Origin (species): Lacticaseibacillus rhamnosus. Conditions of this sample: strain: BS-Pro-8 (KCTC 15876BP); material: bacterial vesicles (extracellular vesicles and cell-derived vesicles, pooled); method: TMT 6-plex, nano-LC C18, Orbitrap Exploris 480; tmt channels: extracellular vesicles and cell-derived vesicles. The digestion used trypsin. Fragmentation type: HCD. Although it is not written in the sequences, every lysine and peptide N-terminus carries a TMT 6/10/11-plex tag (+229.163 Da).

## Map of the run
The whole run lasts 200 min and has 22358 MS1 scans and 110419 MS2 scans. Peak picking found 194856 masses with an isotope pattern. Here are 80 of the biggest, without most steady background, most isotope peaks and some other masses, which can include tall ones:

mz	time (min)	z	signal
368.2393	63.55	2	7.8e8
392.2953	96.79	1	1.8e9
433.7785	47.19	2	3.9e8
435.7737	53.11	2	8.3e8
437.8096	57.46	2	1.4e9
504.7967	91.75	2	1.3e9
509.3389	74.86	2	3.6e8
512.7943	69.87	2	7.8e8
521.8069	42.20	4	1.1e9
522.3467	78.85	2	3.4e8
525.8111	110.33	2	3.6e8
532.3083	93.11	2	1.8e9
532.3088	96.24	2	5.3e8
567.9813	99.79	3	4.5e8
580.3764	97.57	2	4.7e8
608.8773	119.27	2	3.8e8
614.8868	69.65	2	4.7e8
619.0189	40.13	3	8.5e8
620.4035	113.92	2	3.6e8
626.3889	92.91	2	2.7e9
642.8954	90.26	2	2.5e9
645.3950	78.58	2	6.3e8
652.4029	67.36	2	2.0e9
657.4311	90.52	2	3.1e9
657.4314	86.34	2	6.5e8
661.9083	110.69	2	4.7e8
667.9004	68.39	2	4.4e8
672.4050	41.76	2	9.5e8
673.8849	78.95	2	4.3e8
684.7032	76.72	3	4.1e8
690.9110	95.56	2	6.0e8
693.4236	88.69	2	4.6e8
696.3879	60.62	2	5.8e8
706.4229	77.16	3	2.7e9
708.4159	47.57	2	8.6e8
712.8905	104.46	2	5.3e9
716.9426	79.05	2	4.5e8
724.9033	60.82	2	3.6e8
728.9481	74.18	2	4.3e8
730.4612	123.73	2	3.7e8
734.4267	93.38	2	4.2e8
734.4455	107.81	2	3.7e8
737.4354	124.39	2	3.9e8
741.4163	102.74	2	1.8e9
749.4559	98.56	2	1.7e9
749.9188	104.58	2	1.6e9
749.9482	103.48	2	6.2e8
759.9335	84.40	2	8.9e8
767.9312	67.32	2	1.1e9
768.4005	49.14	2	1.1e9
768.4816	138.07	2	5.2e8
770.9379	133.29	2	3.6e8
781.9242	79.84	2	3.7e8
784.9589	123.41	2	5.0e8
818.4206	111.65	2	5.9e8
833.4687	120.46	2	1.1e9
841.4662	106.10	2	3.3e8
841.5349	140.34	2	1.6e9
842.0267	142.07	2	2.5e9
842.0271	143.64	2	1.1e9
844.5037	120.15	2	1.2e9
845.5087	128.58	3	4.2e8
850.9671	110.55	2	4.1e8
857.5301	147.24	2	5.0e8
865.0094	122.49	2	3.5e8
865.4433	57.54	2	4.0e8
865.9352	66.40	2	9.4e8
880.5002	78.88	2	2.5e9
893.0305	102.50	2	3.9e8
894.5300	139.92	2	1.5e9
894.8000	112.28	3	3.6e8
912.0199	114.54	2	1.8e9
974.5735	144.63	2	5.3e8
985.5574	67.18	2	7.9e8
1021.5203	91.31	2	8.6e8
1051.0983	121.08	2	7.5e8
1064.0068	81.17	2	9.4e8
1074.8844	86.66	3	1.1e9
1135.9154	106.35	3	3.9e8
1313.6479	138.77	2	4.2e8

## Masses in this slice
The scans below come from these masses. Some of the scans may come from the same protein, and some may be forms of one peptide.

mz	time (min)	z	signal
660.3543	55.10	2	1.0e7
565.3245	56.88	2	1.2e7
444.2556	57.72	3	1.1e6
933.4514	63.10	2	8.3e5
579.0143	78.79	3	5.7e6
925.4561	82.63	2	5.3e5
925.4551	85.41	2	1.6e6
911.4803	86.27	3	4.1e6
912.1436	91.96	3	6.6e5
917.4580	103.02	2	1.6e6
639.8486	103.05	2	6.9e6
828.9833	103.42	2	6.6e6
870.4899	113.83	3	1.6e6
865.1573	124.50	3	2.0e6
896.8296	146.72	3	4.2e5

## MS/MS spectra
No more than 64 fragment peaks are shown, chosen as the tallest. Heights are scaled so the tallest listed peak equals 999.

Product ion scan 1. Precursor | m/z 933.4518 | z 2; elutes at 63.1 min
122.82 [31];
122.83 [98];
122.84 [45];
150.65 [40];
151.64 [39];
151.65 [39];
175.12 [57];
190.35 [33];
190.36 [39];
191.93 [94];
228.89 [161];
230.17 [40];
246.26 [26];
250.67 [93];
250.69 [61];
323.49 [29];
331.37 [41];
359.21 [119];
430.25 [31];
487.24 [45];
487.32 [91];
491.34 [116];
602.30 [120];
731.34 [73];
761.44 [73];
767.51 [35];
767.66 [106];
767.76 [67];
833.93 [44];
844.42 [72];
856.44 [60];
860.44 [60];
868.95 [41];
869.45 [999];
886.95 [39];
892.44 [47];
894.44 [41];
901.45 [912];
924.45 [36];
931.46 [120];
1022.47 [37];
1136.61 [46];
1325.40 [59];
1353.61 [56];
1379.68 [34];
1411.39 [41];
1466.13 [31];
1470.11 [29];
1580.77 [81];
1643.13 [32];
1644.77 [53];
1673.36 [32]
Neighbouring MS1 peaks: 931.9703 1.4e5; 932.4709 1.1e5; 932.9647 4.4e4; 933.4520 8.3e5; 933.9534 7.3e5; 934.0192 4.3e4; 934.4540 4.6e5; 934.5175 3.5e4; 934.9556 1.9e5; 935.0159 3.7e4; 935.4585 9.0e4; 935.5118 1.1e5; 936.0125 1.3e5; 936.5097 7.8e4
Proposed peptide: EAGDELSPGVNM(+15.99)M(+15.99)VR [90%]
Protein: DNA-directed RNA polymerase subunit beta (rpoB, A0A0E3CQ70)
Matched peaks: y1 = 175.12, tag ion = 230.17, b1 = 359.21, b2 = 430.25, b4 = 602.30, b5 = 731.34, b6 = 844.42, prec-CH4SO^2 = 901.45, prec-H2O^2 = 924.45, b7 = 931.46, y9 = 1022.47

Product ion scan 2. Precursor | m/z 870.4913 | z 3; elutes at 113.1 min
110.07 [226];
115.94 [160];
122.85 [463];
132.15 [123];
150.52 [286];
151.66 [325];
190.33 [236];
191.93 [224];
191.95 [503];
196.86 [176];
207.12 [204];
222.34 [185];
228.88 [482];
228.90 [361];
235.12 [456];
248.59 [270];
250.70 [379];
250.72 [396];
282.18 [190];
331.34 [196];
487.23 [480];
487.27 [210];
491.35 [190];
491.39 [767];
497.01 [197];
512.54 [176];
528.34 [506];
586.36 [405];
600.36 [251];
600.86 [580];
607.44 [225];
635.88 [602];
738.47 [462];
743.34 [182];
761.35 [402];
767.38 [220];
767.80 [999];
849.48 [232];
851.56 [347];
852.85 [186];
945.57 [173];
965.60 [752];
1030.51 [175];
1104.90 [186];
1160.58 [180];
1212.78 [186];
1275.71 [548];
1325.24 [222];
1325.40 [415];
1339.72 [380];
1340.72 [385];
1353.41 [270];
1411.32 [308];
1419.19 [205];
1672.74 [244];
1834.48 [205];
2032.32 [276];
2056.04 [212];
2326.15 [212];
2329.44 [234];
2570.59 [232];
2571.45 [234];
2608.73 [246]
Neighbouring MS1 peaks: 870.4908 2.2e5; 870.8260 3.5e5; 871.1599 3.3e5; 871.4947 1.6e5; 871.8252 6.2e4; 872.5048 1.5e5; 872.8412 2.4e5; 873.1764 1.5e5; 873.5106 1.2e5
Proposed peptide: QAVPLINPHAPLVGTGM(+15.99)EYK [90%]
Protein: DNA-directed RNA polymerase subunit beta (rpoB, A0A0E3CQ70)
Matched peaks: Imm-H = 110.07, b3 = 528.34, b9^2 = 600.36, b10^2 = 635.88, b5 = 738.47, b6 = 851.56, b7 = 965.60, y7 = 1030.51, y10-CH4SO = 1275.71, y10 = 1339.72, y10 M+1 = 1340.72

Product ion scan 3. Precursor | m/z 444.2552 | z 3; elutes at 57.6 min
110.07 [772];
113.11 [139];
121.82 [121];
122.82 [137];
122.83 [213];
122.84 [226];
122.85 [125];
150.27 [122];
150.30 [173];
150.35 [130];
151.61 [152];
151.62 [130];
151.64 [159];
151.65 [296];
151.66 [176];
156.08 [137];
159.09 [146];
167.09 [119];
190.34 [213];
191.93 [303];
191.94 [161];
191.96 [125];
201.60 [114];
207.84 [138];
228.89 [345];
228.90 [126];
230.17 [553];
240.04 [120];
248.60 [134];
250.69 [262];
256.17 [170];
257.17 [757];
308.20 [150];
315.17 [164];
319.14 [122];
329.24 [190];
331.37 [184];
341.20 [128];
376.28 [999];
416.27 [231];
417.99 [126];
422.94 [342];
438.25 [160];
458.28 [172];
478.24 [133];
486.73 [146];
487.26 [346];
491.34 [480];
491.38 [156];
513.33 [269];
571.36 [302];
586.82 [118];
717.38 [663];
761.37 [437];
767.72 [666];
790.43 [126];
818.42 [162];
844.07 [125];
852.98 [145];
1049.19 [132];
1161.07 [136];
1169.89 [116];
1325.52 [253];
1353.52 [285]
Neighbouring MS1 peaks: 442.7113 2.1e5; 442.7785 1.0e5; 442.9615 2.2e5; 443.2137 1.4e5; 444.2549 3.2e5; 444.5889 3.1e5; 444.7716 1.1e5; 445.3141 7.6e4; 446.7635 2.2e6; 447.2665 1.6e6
Proposed peptide: VSWDTHK [95%]
Protein: DNA-directed RNA polymerase subunit beta (rpoB, A0A0E3CQ70)
Matched peaks: Imm-H = 110.07, Imm-W = 159.09, tag ion = 230.17, y2^2 = 257.17, b1 = 329.24, y1 = 376.28, b2 = 416.27, prec-H2O^3 = 438.25, b6^2 = 478.24, y2 = 513.33, b4 = 717.38, a5 = 790.43, b5 = 818.42

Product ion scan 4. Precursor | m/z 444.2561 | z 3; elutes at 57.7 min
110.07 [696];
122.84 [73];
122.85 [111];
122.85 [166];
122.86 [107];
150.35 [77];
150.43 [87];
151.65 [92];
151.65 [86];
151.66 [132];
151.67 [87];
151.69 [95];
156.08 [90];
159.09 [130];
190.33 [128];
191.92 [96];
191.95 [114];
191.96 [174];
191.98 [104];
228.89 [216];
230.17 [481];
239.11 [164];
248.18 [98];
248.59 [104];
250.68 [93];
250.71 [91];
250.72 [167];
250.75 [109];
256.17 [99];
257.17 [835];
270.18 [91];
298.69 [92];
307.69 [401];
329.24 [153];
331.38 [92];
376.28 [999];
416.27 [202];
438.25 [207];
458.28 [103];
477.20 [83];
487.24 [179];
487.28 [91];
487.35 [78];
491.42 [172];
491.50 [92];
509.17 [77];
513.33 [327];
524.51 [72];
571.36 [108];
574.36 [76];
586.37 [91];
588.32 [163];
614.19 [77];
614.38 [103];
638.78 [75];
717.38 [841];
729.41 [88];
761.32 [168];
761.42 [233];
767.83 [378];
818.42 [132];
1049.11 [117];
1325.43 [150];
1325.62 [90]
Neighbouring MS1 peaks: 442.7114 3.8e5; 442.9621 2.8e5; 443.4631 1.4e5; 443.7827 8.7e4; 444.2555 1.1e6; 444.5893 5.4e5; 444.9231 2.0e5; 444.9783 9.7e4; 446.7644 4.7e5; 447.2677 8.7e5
The same precursor as scan 3 and at about the same time. The peaks in common include scan 3's b1, b2, b4, b5, y1, y2 and y2^2.
Proposed peptide: VSWDTHK [99%]
Protein: DNA-directed RNA polymerase subunit beta (rpoB, A0A0E3CQ70)
Matched peaks: Imm-H = 110.07, Imm-W = 159.09, tag ion = 230.17, int TH = 239.11, y2^2 = 257.17, y3-H2O^2 = 298.69, y3^2 = 307.69, b1 = 329.24, y1 = 376.28, b2 = 416.27, prec-H2O^3 = 438.25, y2 = 513.33, a3 = 574.36, y3 = 614.38, b4 = 717.38, y4 = 729.41, b5 = 818.42

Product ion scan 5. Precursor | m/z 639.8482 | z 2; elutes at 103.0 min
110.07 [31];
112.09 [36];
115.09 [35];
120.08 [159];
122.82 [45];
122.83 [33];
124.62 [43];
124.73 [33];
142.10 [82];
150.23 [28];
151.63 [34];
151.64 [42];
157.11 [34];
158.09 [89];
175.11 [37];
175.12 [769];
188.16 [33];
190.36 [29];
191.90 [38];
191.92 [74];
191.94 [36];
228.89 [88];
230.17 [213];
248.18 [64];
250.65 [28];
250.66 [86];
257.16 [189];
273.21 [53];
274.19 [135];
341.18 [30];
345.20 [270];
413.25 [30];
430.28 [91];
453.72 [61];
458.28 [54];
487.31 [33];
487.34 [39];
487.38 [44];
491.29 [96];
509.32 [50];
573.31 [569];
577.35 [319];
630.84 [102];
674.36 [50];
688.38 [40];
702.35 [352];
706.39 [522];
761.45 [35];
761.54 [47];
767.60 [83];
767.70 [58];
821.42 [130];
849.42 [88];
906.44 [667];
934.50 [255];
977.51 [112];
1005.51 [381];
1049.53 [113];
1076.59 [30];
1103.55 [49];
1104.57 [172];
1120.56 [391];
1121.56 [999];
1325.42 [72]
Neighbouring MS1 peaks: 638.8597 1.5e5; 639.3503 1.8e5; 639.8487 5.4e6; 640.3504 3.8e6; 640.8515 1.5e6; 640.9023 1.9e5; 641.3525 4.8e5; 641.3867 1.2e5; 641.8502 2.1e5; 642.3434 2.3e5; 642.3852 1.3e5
Proposed peptide: DLDEFGVVR [99%]
Protein: DNA-directed RNA polymerase subunit beta (rpoB, A0A0E3CQ70)
Matched peaks: Imm-R-NH3 = 112.09, Imm-F = 120.08, y1-H2O = 157.11, y1-NH3 = 158.09, y1 = 175.12, tag ion = 230.17, y2-NH3 = 257.16, y2 = 274.19, b1 = 345.20, y4-NH3 = 413.25, y4 = 430.28, b2 = 458.28, b3 = 573.31, y5 = 577.35, prec-H2O^2 = 630.84, a4 = 674.36, y6-H2O = 688.38, b4 = 702.35, y6 = 706.39, y7 = 821.42, b5 = 849.42, b6 = 906.44, y8 = 934.50, a7 = 977.51, b7 = 1005.51, a8 = 1076.59, b8 = 1104.57

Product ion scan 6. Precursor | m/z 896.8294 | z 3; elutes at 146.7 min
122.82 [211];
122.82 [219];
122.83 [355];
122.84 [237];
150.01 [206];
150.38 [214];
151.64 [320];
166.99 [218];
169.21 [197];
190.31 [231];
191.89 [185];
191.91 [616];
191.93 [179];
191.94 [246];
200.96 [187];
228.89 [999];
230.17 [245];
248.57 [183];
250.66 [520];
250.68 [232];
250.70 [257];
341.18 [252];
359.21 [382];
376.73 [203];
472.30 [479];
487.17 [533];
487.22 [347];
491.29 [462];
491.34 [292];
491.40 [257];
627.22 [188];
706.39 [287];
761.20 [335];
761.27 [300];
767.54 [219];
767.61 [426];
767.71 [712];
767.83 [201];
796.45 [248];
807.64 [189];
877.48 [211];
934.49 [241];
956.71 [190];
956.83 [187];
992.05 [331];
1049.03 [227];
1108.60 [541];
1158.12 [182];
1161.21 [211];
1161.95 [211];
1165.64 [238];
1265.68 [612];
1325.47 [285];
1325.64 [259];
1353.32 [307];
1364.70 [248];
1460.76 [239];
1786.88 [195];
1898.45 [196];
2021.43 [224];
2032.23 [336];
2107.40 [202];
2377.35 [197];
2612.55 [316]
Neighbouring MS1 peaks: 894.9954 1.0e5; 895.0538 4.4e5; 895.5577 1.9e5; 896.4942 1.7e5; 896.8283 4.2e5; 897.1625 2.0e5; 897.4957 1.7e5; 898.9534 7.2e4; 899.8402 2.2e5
Proposed peptide: EIPNVGEEALKDLDEFGVVR with an M+1 precursor [50%]
Protein: DNA-directed RNA polymerase subunit beta (rpoB, A0A0E3CQ70), if the peptide is right
Matched peaks: tag ion = 230.17, b1 = 359.21, b2 = 472.30, y6 = 706.39, b12^2 = 877.48, y8 = 934.49, y18^2 = 1108.60, b17^2 = 1158.12

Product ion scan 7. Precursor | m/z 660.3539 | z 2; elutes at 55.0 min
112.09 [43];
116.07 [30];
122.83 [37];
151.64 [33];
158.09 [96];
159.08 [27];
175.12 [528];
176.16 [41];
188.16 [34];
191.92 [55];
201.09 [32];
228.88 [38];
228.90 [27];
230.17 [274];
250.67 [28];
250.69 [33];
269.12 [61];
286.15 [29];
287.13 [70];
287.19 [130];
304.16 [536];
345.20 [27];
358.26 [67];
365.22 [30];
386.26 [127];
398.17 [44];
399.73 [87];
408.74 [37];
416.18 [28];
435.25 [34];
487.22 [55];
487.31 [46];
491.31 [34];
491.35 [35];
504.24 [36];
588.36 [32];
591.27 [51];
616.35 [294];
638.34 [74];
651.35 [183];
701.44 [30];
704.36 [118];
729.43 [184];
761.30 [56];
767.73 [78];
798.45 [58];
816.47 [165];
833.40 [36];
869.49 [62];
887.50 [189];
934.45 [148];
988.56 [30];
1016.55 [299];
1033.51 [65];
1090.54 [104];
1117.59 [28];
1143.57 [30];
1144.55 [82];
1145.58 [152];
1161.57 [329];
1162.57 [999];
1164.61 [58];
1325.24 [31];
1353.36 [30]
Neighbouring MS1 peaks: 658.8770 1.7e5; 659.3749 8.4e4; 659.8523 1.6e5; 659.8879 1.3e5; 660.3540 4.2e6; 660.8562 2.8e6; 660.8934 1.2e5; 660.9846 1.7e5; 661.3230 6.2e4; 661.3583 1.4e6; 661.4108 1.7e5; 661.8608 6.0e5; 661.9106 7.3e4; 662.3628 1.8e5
Proposed peptide: GVTELSAEER [99%]
Protein: DNA-directed RNA polymerase subunit beta (rpoB, A0A0E3CQ70)
Matched peaks: Imm-R-NH3 = 112.09, y1-NH3 = 158.09, int SA = 159.08, y1 = 175.12, int AE = 201.09, tag ion = 230.17, y2-H2O = 286.15, y2-NH3 = 287.13, b1 = 287.19, y2 = 304.16, a2 = 358.26, b2 = 386.26, y3-NH3 = 416.18, b3 = 487.31, y4 = 504.24, a4 = 588.36, y5 = 591.27, b4 = 616.35, prec-H2O^2 = 651.35, a5 = 701.44, y6 = 704.36, b5 = 729.43, b6-H2O = 798.45, b6 = 816.47, y7 = 833.40, b7-H2O = 869.49, b7 = 887.50, y8 = 934.45, b8 = 1016.55, y9 = 1033.51, b9 = 1145.58

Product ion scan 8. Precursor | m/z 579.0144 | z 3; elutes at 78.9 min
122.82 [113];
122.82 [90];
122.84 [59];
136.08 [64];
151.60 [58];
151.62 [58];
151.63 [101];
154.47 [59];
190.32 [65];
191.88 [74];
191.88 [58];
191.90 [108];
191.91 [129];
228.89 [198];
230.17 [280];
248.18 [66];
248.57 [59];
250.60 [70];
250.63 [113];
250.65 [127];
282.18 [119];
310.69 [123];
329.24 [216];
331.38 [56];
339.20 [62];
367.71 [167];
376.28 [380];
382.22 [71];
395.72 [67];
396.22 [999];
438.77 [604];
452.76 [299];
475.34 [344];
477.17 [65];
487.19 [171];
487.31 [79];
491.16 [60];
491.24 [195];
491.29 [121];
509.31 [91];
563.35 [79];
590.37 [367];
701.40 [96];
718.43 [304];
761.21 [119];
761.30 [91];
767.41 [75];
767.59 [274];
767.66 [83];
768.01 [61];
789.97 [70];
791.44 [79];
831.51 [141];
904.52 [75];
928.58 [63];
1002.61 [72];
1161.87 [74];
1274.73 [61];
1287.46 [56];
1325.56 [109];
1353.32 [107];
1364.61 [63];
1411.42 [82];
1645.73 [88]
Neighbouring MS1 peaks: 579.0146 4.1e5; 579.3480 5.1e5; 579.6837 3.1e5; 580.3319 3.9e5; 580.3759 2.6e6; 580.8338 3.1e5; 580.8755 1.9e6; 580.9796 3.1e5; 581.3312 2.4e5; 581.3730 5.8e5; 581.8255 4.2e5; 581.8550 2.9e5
Proposed peptide: VPHGGGGIIQDVK [99%]
Protein: DNA-directed RNA polymerase subunit beta (rpoB, A0A0E3CQ70)
Matched peaks: tag ion = 230.17, b3^2 = 282.18, b4^2 = 310.69, b1 = 329.24, b5^2 = 339.20, b6^2 = 367.71, y1 = 376.28, b7^2 = 396.22, b8^2 = 452.76, y2 = 475.34, b9^2 = 509.31, b3 = 563.35, y3 = 590.37, y4-NH3 = 701.40, y4 = 718.43, b7 = 791.44, y5 = 831.51, b8 = 904.52

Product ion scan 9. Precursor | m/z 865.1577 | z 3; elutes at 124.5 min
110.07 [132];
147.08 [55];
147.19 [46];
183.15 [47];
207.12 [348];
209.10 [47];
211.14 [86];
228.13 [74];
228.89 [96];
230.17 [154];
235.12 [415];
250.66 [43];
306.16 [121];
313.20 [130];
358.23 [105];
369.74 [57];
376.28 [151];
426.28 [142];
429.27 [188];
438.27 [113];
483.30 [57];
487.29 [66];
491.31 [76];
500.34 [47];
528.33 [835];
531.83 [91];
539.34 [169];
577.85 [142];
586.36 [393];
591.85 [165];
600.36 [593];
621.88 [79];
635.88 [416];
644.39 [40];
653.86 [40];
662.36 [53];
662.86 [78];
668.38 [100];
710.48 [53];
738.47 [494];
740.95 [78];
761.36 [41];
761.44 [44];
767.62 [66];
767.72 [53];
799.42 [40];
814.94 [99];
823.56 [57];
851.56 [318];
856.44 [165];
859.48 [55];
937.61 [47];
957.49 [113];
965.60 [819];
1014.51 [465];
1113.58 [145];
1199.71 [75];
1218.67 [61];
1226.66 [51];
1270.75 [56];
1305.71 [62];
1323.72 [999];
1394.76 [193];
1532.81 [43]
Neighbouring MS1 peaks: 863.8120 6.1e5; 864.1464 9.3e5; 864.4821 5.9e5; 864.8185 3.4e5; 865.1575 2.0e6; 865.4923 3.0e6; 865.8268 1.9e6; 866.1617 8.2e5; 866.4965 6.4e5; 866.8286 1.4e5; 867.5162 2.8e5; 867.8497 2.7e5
Relative to scan 2, the neutral mass is about 16.00 Da lighter. Shared peaks include that scan's b3, b5, b6, b7, b9^2 and b10^2. Shifted by that mass: scan 2's y7 to 1014.51, y10 to 1323.72.
Proposed peptide: QAVPLINPHAPLVGTGMEYK [99%]
Protein: DNA-directed RNA polymerase subunit beta (rpoB, A0A0E3CQ70)
Matched peaks: Imm-H = 110.07, int PL-CO = 183.15, int PH-CO = 207.12, int HA = 209.10, int PL = 211.14, int IN = 228.13, tag ion = 230.17, int PH = 235.12, int PHA = 306.16, b1 = 358.23, y1 = 376.28, b2 = 429.27, int PLIN = 438.27, a3 = 500.34, b3 = 528.33, y2 = 539.34, b9-NH3^2 = 591.85, b9^2 = 600.36, b10^2 = 635.88, y10^2 = 662.36, y10^2 M+1 = 662.86, y3 = 668.38, a5 = 710.48, b5 = 738.47, b12^2 = 740.95, y4 = 799.42, y13^2 = 814.94, a6 = 823.56, b6 = 851.56, y5 = 856.44, prec-NH3^3 = 859.48, a7 = 937.61, y6 = 957.49, b7 = 965.60, y7 = 1014.51, y8 = 1113.58, b9 = 1199.71, y9 = 1226.66, b10 = 1270.75, y10-H2O = 1305.71, y10 = 1323.72, y11 = 1394.76

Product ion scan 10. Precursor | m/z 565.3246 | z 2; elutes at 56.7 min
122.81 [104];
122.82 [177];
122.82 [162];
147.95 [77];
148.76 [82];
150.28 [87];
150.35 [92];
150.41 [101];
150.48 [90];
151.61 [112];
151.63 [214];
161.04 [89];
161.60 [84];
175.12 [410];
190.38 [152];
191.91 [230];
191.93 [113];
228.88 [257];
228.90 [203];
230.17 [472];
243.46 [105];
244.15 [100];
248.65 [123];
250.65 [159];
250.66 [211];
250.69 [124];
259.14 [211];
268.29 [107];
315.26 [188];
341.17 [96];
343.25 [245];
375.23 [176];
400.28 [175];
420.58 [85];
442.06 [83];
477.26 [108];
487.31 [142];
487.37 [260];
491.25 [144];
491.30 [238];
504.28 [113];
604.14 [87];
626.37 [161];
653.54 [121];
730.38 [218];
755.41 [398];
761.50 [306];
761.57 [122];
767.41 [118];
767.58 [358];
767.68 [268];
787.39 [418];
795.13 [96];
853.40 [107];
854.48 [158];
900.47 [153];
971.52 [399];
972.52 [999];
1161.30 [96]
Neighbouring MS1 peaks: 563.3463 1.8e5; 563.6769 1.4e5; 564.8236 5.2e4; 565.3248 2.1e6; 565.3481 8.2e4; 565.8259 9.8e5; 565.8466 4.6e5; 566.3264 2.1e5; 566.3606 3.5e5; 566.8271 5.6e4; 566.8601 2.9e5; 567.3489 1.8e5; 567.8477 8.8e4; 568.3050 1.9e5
Proposed peptide: LGPEEVTR [99%]
Protein: DNA-directed RNA polymerase subunit beta (rpoB, A0A0E3CQ70)
Matched peaks: y1 = 175.12, tag ion = 230.17, y2-NH3 = 259.14, a1 = 315.26, b1 = 343.25, y3 = 375.23, b2 = 400.28, y4 = 504.28, b4 = 626.37, y6 = 730.38, b5 = 755.41, y7 = 787.39, b6 = 854.48

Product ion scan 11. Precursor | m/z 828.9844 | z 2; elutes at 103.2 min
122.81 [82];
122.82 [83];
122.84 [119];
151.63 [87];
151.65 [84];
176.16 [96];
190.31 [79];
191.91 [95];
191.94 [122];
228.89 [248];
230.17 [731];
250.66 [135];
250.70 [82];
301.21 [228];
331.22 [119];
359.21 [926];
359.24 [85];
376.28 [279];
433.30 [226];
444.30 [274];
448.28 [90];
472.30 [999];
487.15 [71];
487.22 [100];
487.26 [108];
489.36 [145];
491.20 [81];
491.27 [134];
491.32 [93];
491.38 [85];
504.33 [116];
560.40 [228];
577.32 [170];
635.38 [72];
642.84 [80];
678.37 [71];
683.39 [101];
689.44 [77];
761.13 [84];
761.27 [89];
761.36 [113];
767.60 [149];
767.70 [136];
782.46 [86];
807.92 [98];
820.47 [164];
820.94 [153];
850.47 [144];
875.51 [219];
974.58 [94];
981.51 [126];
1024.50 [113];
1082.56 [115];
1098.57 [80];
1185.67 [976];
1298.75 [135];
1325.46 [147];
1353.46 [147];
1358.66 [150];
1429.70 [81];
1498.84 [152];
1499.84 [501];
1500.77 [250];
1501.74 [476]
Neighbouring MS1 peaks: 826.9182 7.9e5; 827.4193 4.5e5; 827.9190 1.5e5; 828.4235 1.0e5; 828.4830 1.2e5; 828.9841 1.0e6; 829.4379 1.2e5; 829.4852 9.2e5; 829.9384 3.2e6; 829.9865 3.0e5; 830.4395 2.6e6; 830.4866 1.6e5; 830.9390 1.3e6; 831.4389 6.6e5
Proposed peptide: EIPNVGEEALK [99%]
Protein: DNA-directed RNA polymerase subunit beta (rpoB, A0A0E3CQ70)
Matched peaks: tag ion = 230.17, a1 = 331.22, b1 = 359.21, y1 = 376.28, a2 = 444.30, b2 = 472.30, y2 = 489.36, y3 = 560.40, b4 = 683.39, y4 = 689.44, b5 = 782.46, prec-NH3^2 = 820.47, y6 = 875.51, y7 = 974.58, y9 = 1185.67, y10 = 1298.75
Apparently also in the isolation window: AFETMTNMAGK [z=2] - y2 = 433.30, b2 = 448.28, y3 = 504.33, b3 = 577.32, y4 = 635.38, b4 = 678.37, y6 = 850.47, y7 = 981.51, b7 = 1024.50, y8 = 1082.56, y10 = 1358.66

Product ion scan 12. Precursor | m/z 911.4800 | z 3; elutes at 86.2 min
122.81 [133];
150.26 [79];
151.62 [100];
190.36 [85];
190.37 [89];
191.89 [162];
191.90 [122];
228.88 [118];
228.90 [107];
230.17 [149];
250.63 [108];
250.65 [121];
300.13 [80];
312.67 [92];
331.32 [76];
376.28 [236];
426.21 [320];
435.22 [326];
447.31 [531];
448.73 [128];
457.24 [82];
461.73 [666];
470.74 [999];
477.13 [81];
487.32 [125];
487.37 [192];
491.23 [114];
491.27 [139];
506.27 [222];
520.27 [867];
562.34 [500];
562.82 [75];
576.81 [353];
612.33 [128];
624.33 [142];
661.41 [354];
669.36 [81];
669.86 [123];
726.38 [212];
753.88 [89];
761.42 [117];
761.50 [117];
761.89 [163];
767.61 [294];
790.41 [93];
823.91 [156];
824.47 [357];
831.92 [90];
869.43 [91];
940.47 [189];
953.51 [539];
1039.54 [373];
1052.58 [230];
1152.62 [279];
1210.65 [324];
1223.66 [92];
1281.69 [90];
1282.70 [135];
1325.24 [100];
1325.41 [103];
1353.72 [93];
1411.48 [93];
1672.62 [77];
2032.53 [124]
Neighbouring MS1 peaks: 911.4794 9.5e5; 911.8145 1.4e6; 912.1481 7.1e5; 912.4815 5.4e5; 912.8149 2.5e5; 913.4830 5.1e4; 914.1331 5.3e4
Proposed peptide: AAHDSGTAVLANNAGTVEYVDAK [99%]
Protein: DNA-directed RNA polymerase subunit beta (rpoB, A0A0E3CQ70)
Matched peaks: tag ion = 230.17, int ANN = 300.13, b4^2 = 312.67, y1 = 376.28, b7-H2O^2 = 426.21, b7^2 = 435.22, y2 = 447.31, b8-H2O^2 = 461.73, b8^2 = 470.74, b9^2 = 520.27, y3 = 562.34, b10^2 = 576.81, b11^2 = 612.33, b4 = 624.33, y4 = 661.41, b12^2 = 669.36, b12^2 M+1 = 669.86, b13^2 = 726.38, b14^2 = 761.89, b15^2 = 790.41, y5 = 824.47, b16-H2O^2 = 831.92, b7 = 869.43, b8 = 940.47, y6 = 953.51, b9 = 1039.54, y7 = 1052.58, b10 = 1152.62, y9 = 1210.65, b11 = 1223.66, y10 = 1281.69, y10 M+1 = 1282.70

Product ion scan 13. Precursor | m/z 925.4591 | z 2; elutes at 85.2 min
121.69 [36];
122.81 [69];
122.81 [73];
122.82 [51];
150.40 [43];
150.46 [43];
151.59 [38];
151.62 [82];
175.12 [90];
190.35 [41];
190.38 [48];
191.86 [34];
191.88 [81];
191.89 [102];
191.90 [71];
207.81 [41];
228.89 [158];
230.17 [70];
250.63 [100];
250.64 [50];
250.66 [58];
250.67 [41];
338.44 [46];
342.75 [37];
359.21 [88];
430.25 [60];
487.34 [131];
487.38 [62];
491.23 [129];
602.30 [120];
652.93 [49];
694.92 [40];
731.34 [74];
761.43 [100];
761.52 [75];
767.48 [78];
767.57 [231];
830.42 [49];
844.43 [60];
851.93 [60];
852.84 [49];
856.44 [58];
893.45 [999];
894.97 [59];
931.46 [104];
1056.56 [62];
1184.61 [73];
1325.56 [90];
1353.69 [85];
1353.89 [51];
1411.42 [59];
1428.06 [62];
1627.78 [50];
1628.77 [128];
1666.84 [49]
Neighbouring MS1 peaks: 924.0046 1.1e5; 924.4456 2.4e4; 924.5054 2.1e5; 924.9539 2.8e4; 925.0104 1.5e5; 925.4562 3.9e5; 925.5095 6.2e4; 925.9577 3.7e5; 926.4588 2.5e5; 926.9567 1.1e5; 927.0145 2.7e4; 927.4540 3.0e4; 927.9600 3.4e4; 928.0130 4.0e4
Proposed peptide: EAGDELSPGVNMM(+15.99)VR [45%] / EAGDELSPGVNM(+15.99)MVR [40%]
Same sequence; the site is what is uncertain.
Protein: DNA-directed RNA polymerase subunit beta (rpoB, A0A0E3CQ70)
Matched peaks, taking the likeliest candidate: y1 = 175.12, tag ion = 230.17, b1 = 359.21, b2 = 430.25, b4 = 602.30, b5 = 731.34, b6 = 844.43, prec-CH4SO^2 = 893.45, b7 = 931.46, b10 = 1184.61

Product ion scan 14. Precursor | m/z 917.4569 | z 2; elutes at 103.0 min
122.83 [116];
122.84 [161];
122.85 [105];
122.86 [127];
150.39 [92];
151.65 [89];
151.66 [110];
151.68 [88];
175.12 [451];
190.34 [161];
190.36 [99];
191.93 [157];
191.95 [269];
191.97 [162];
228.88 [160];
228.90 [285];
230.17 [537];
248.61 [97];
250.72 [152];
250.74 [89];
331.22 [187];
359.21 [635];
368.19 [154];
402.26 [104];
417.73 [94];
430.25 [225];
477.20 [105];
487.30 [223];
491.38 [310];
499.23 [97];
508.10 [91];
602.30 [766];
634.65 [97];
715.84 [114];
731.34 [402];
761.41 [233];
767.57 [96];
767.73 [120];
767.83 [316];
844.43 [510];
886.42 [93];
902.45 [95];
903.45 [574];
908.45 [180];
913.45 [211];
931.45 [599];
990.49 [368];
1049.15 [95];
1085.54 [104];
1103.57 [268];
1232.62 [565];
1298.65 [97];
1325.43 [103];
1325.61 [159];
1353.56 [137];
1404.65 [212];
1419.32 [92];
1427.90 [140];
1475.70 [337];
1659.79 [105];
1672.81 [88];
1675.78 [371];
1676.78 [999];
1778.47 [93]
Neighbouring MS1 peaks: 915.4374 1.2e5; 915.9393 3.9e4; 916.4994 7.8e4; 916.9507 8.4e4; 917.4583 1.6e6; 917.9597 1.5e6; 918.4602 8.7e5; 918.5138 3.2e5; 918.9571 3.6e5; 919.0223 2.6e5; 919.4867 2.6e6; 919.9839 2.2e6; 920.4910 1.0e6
Relative to scan 1, this peptide measures about 31.99 Da lighter. Recurring here: that scan's b1, b2, b4, b5, b6, b7 and y1. Shifted by that mass: that scan's y9 to 990.49.
Proposed peptide: EAGDELSPGVNMMVR [99%]
Protein: DNA-directed RNA polymerase subunit beta (rpoB, A0A0E3CQ70)
Matched peaks: y1 = 175.12, tag ion = 230.17, a1 = 331.22, b1 = 359.21, int PGVN = 368.19, a2 = 402.26, b2 = 430.25, int PGVNM = 499.23, b4 = 602.30, b5 = 731.34, b6 = 844.43, y8-NH3 = 886.42, y8 = 903.45, prec-H2O^2 = 908.45, b7-H2O = 913.45, b7 = 931.45, y9 = 990.49, b9 = 1085.54, y10 = 1103.57, y11 = 1232.62, b11 = 1298.65, y13 = 1404.65, y14 = 1475.70, b14 = 1659.79

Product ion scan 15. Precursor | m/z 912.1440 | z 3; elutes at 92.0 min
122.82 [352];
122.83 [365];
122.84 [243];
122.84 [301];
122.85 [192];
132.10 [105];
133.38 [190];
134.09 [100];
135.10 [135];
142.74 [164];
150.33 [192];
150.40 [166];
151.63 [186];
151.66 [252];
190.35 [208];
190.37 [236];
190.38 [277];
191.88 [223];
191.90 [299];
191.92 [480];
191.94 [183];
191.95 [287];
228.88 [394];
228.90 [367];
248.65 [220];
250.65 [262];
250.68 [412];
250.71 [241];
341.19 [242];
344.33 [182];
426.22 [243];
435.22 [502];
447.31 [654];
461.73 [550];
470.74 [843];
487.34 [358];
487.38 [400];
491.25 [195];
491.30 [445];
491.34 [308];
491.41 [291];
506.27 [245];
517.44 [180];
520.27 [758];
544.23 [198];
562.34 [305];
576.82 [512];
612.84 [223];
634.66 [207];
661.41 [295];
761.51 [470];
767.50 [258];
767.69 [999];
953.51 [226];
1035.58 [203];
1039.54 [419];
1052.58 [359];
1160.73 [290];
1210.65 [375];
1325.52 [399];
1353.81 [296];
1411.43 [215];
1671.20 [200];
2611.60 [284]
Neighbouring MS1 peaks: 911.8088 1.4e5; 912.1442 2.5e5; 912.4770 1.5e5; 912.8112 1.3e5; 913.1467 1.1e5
Proposed peptide: AAHDSGTAVLAN(+0.98)NAGTVEYVDAK with an M+1 precursor [45%] / AAHDSGTAVLANN(+0.98)AGTVEYVDAK with an M+1 precursor [35%] / AAHDSGTAVLANNAGTVEYVDAK with an M+2 precursor [5%]
Deamidation and a 13C precursor both add about 1 Da.
Protein: DNA-directed RNA polymerase subunit beta (rpoB, A0A0E3CQ70)
Matched peaks, taking the likeliest candidate: b7-H2O^2 = 426.22, b7^2 = 435.22, y2 = 447.31, b8-H2O^2 = 461.73, b8^2 = 470.74, int VEYV = 491.25, b3-H2O = 491.30, b9^2 = 520.27, y3 = 562.34, b10^2 = 576.82, y4 = 661.41, y6 = 953.51, b9 = 1039.54, y7 = 1052.58, y9 = 1210.65

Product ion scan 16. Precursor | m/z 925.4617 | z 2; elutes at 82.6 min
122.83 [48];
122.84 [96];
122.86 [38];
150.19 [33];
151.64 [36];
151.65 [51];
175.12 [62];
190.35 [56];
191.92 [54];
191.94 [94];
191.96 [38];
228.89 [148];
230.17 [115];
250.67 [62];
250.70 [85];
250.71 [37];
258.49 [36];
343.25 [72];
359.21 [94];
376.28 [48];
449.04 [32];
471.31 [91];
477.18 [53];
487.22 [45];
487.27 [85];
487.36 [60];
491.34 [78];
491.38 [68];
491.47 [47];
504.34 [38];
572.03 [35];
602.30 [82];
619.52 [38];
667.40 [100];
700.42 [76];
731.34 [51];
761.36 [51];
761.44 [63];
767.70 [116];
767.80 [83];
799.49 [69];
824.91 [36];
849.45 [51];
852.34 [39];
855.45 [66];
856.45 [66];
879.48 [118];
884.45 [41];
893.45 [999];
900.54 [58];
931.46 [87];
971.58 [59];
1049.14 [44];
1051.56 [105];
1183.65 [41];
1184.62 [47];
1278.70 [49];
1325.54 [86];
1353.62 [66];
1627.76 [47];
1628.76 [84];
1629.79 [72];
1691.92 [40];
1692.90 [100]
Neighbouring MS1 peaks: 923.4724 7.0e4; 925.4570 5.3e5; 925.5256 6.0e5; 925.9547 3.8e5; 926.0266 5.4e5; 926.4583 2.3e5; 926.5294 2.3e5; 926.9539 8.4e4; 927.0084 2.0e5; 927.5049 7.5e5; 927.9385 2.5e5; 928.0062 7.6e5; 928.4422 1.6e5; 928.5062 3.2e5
Proposed peptide: EAGDELSPGVNMM(+15.99)VR [45%] / EAGDELSPGVNM(+15.99)MVR [45%]
Same sequence; the site is what is uncertain.
Protein: DNA-directed RNA polymerase subunit beta (rpoB, A0A0E3CQ70)
Matched peaks, taking the likeliest candidate: y1 = 175.12, tag ion = 230.17, b1 = 359.21, b3 = 487.27, b4 = 602.30, b5 = 731.34, y8-CH4SO = 855.45, y8-CH4SO M+1 = 856.45, prec-CH4SO^2 = 893.45, b7 = 931.46, b10 = 1184.62

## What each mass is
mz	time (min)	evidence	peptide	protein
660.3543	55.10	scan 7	GVTELSAEER	rpoB
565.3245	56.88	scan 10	LGPEEVTR	rpoB
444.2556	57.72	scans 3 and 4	VSWDTHK	rpoB
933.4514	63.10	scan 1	EAGDELSPGVNM(+15.99)M(+15.99)VR	rpoB
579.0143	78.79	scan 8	VPHGGGGIIQDVK	rpoB
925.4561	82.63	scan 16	EAGDELSPGVNMM(+15.99)VR (site uncertain)	rpoB
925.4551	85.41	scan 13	EAGDELSPGVNMM(+15.99)VR (site uncertain)	rpoB
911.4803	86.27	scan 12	AAHDSGTAVLANNAGTVEYVDAK	rpoB
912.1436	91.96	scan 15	AAHDSGTAVLAN(+0.98)NAGTVEYVDAK with an M+1 precursor (uncertain)	rpoB
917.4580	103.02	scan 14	EAGDELSPGVNMMVR	rpoB
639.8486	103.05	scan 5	DLDEFGVVR	rpoB
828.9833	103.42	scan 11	EIPNVGEEALK	rpoB
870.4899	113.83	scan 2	QAVPLINPHAPLVGTGM(+15.99)EYK	rpoB
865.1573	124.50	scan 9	QAVPLINPHAPLVGTGMEYK	rpoB
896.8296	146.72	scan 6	EIPNVGEEALKDLDEFGVVR with an M+1 precursor (uncertain)	rpoB, if the peptide is right

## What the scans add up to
- Scans 1, 2, 3, 4, 5, 7, 8, 9, 10, 11, 12, 13, 14, 15 and 16: 9 peptides of DNA-directed RNA polymerase subunit beta (rpoB, A0A0E3CQ70). These scans cover residues 555-561, 651-693, 801-828, 847-856, 876-888 and 893-907 of its 1200 residues. Scan 6 may belong here too.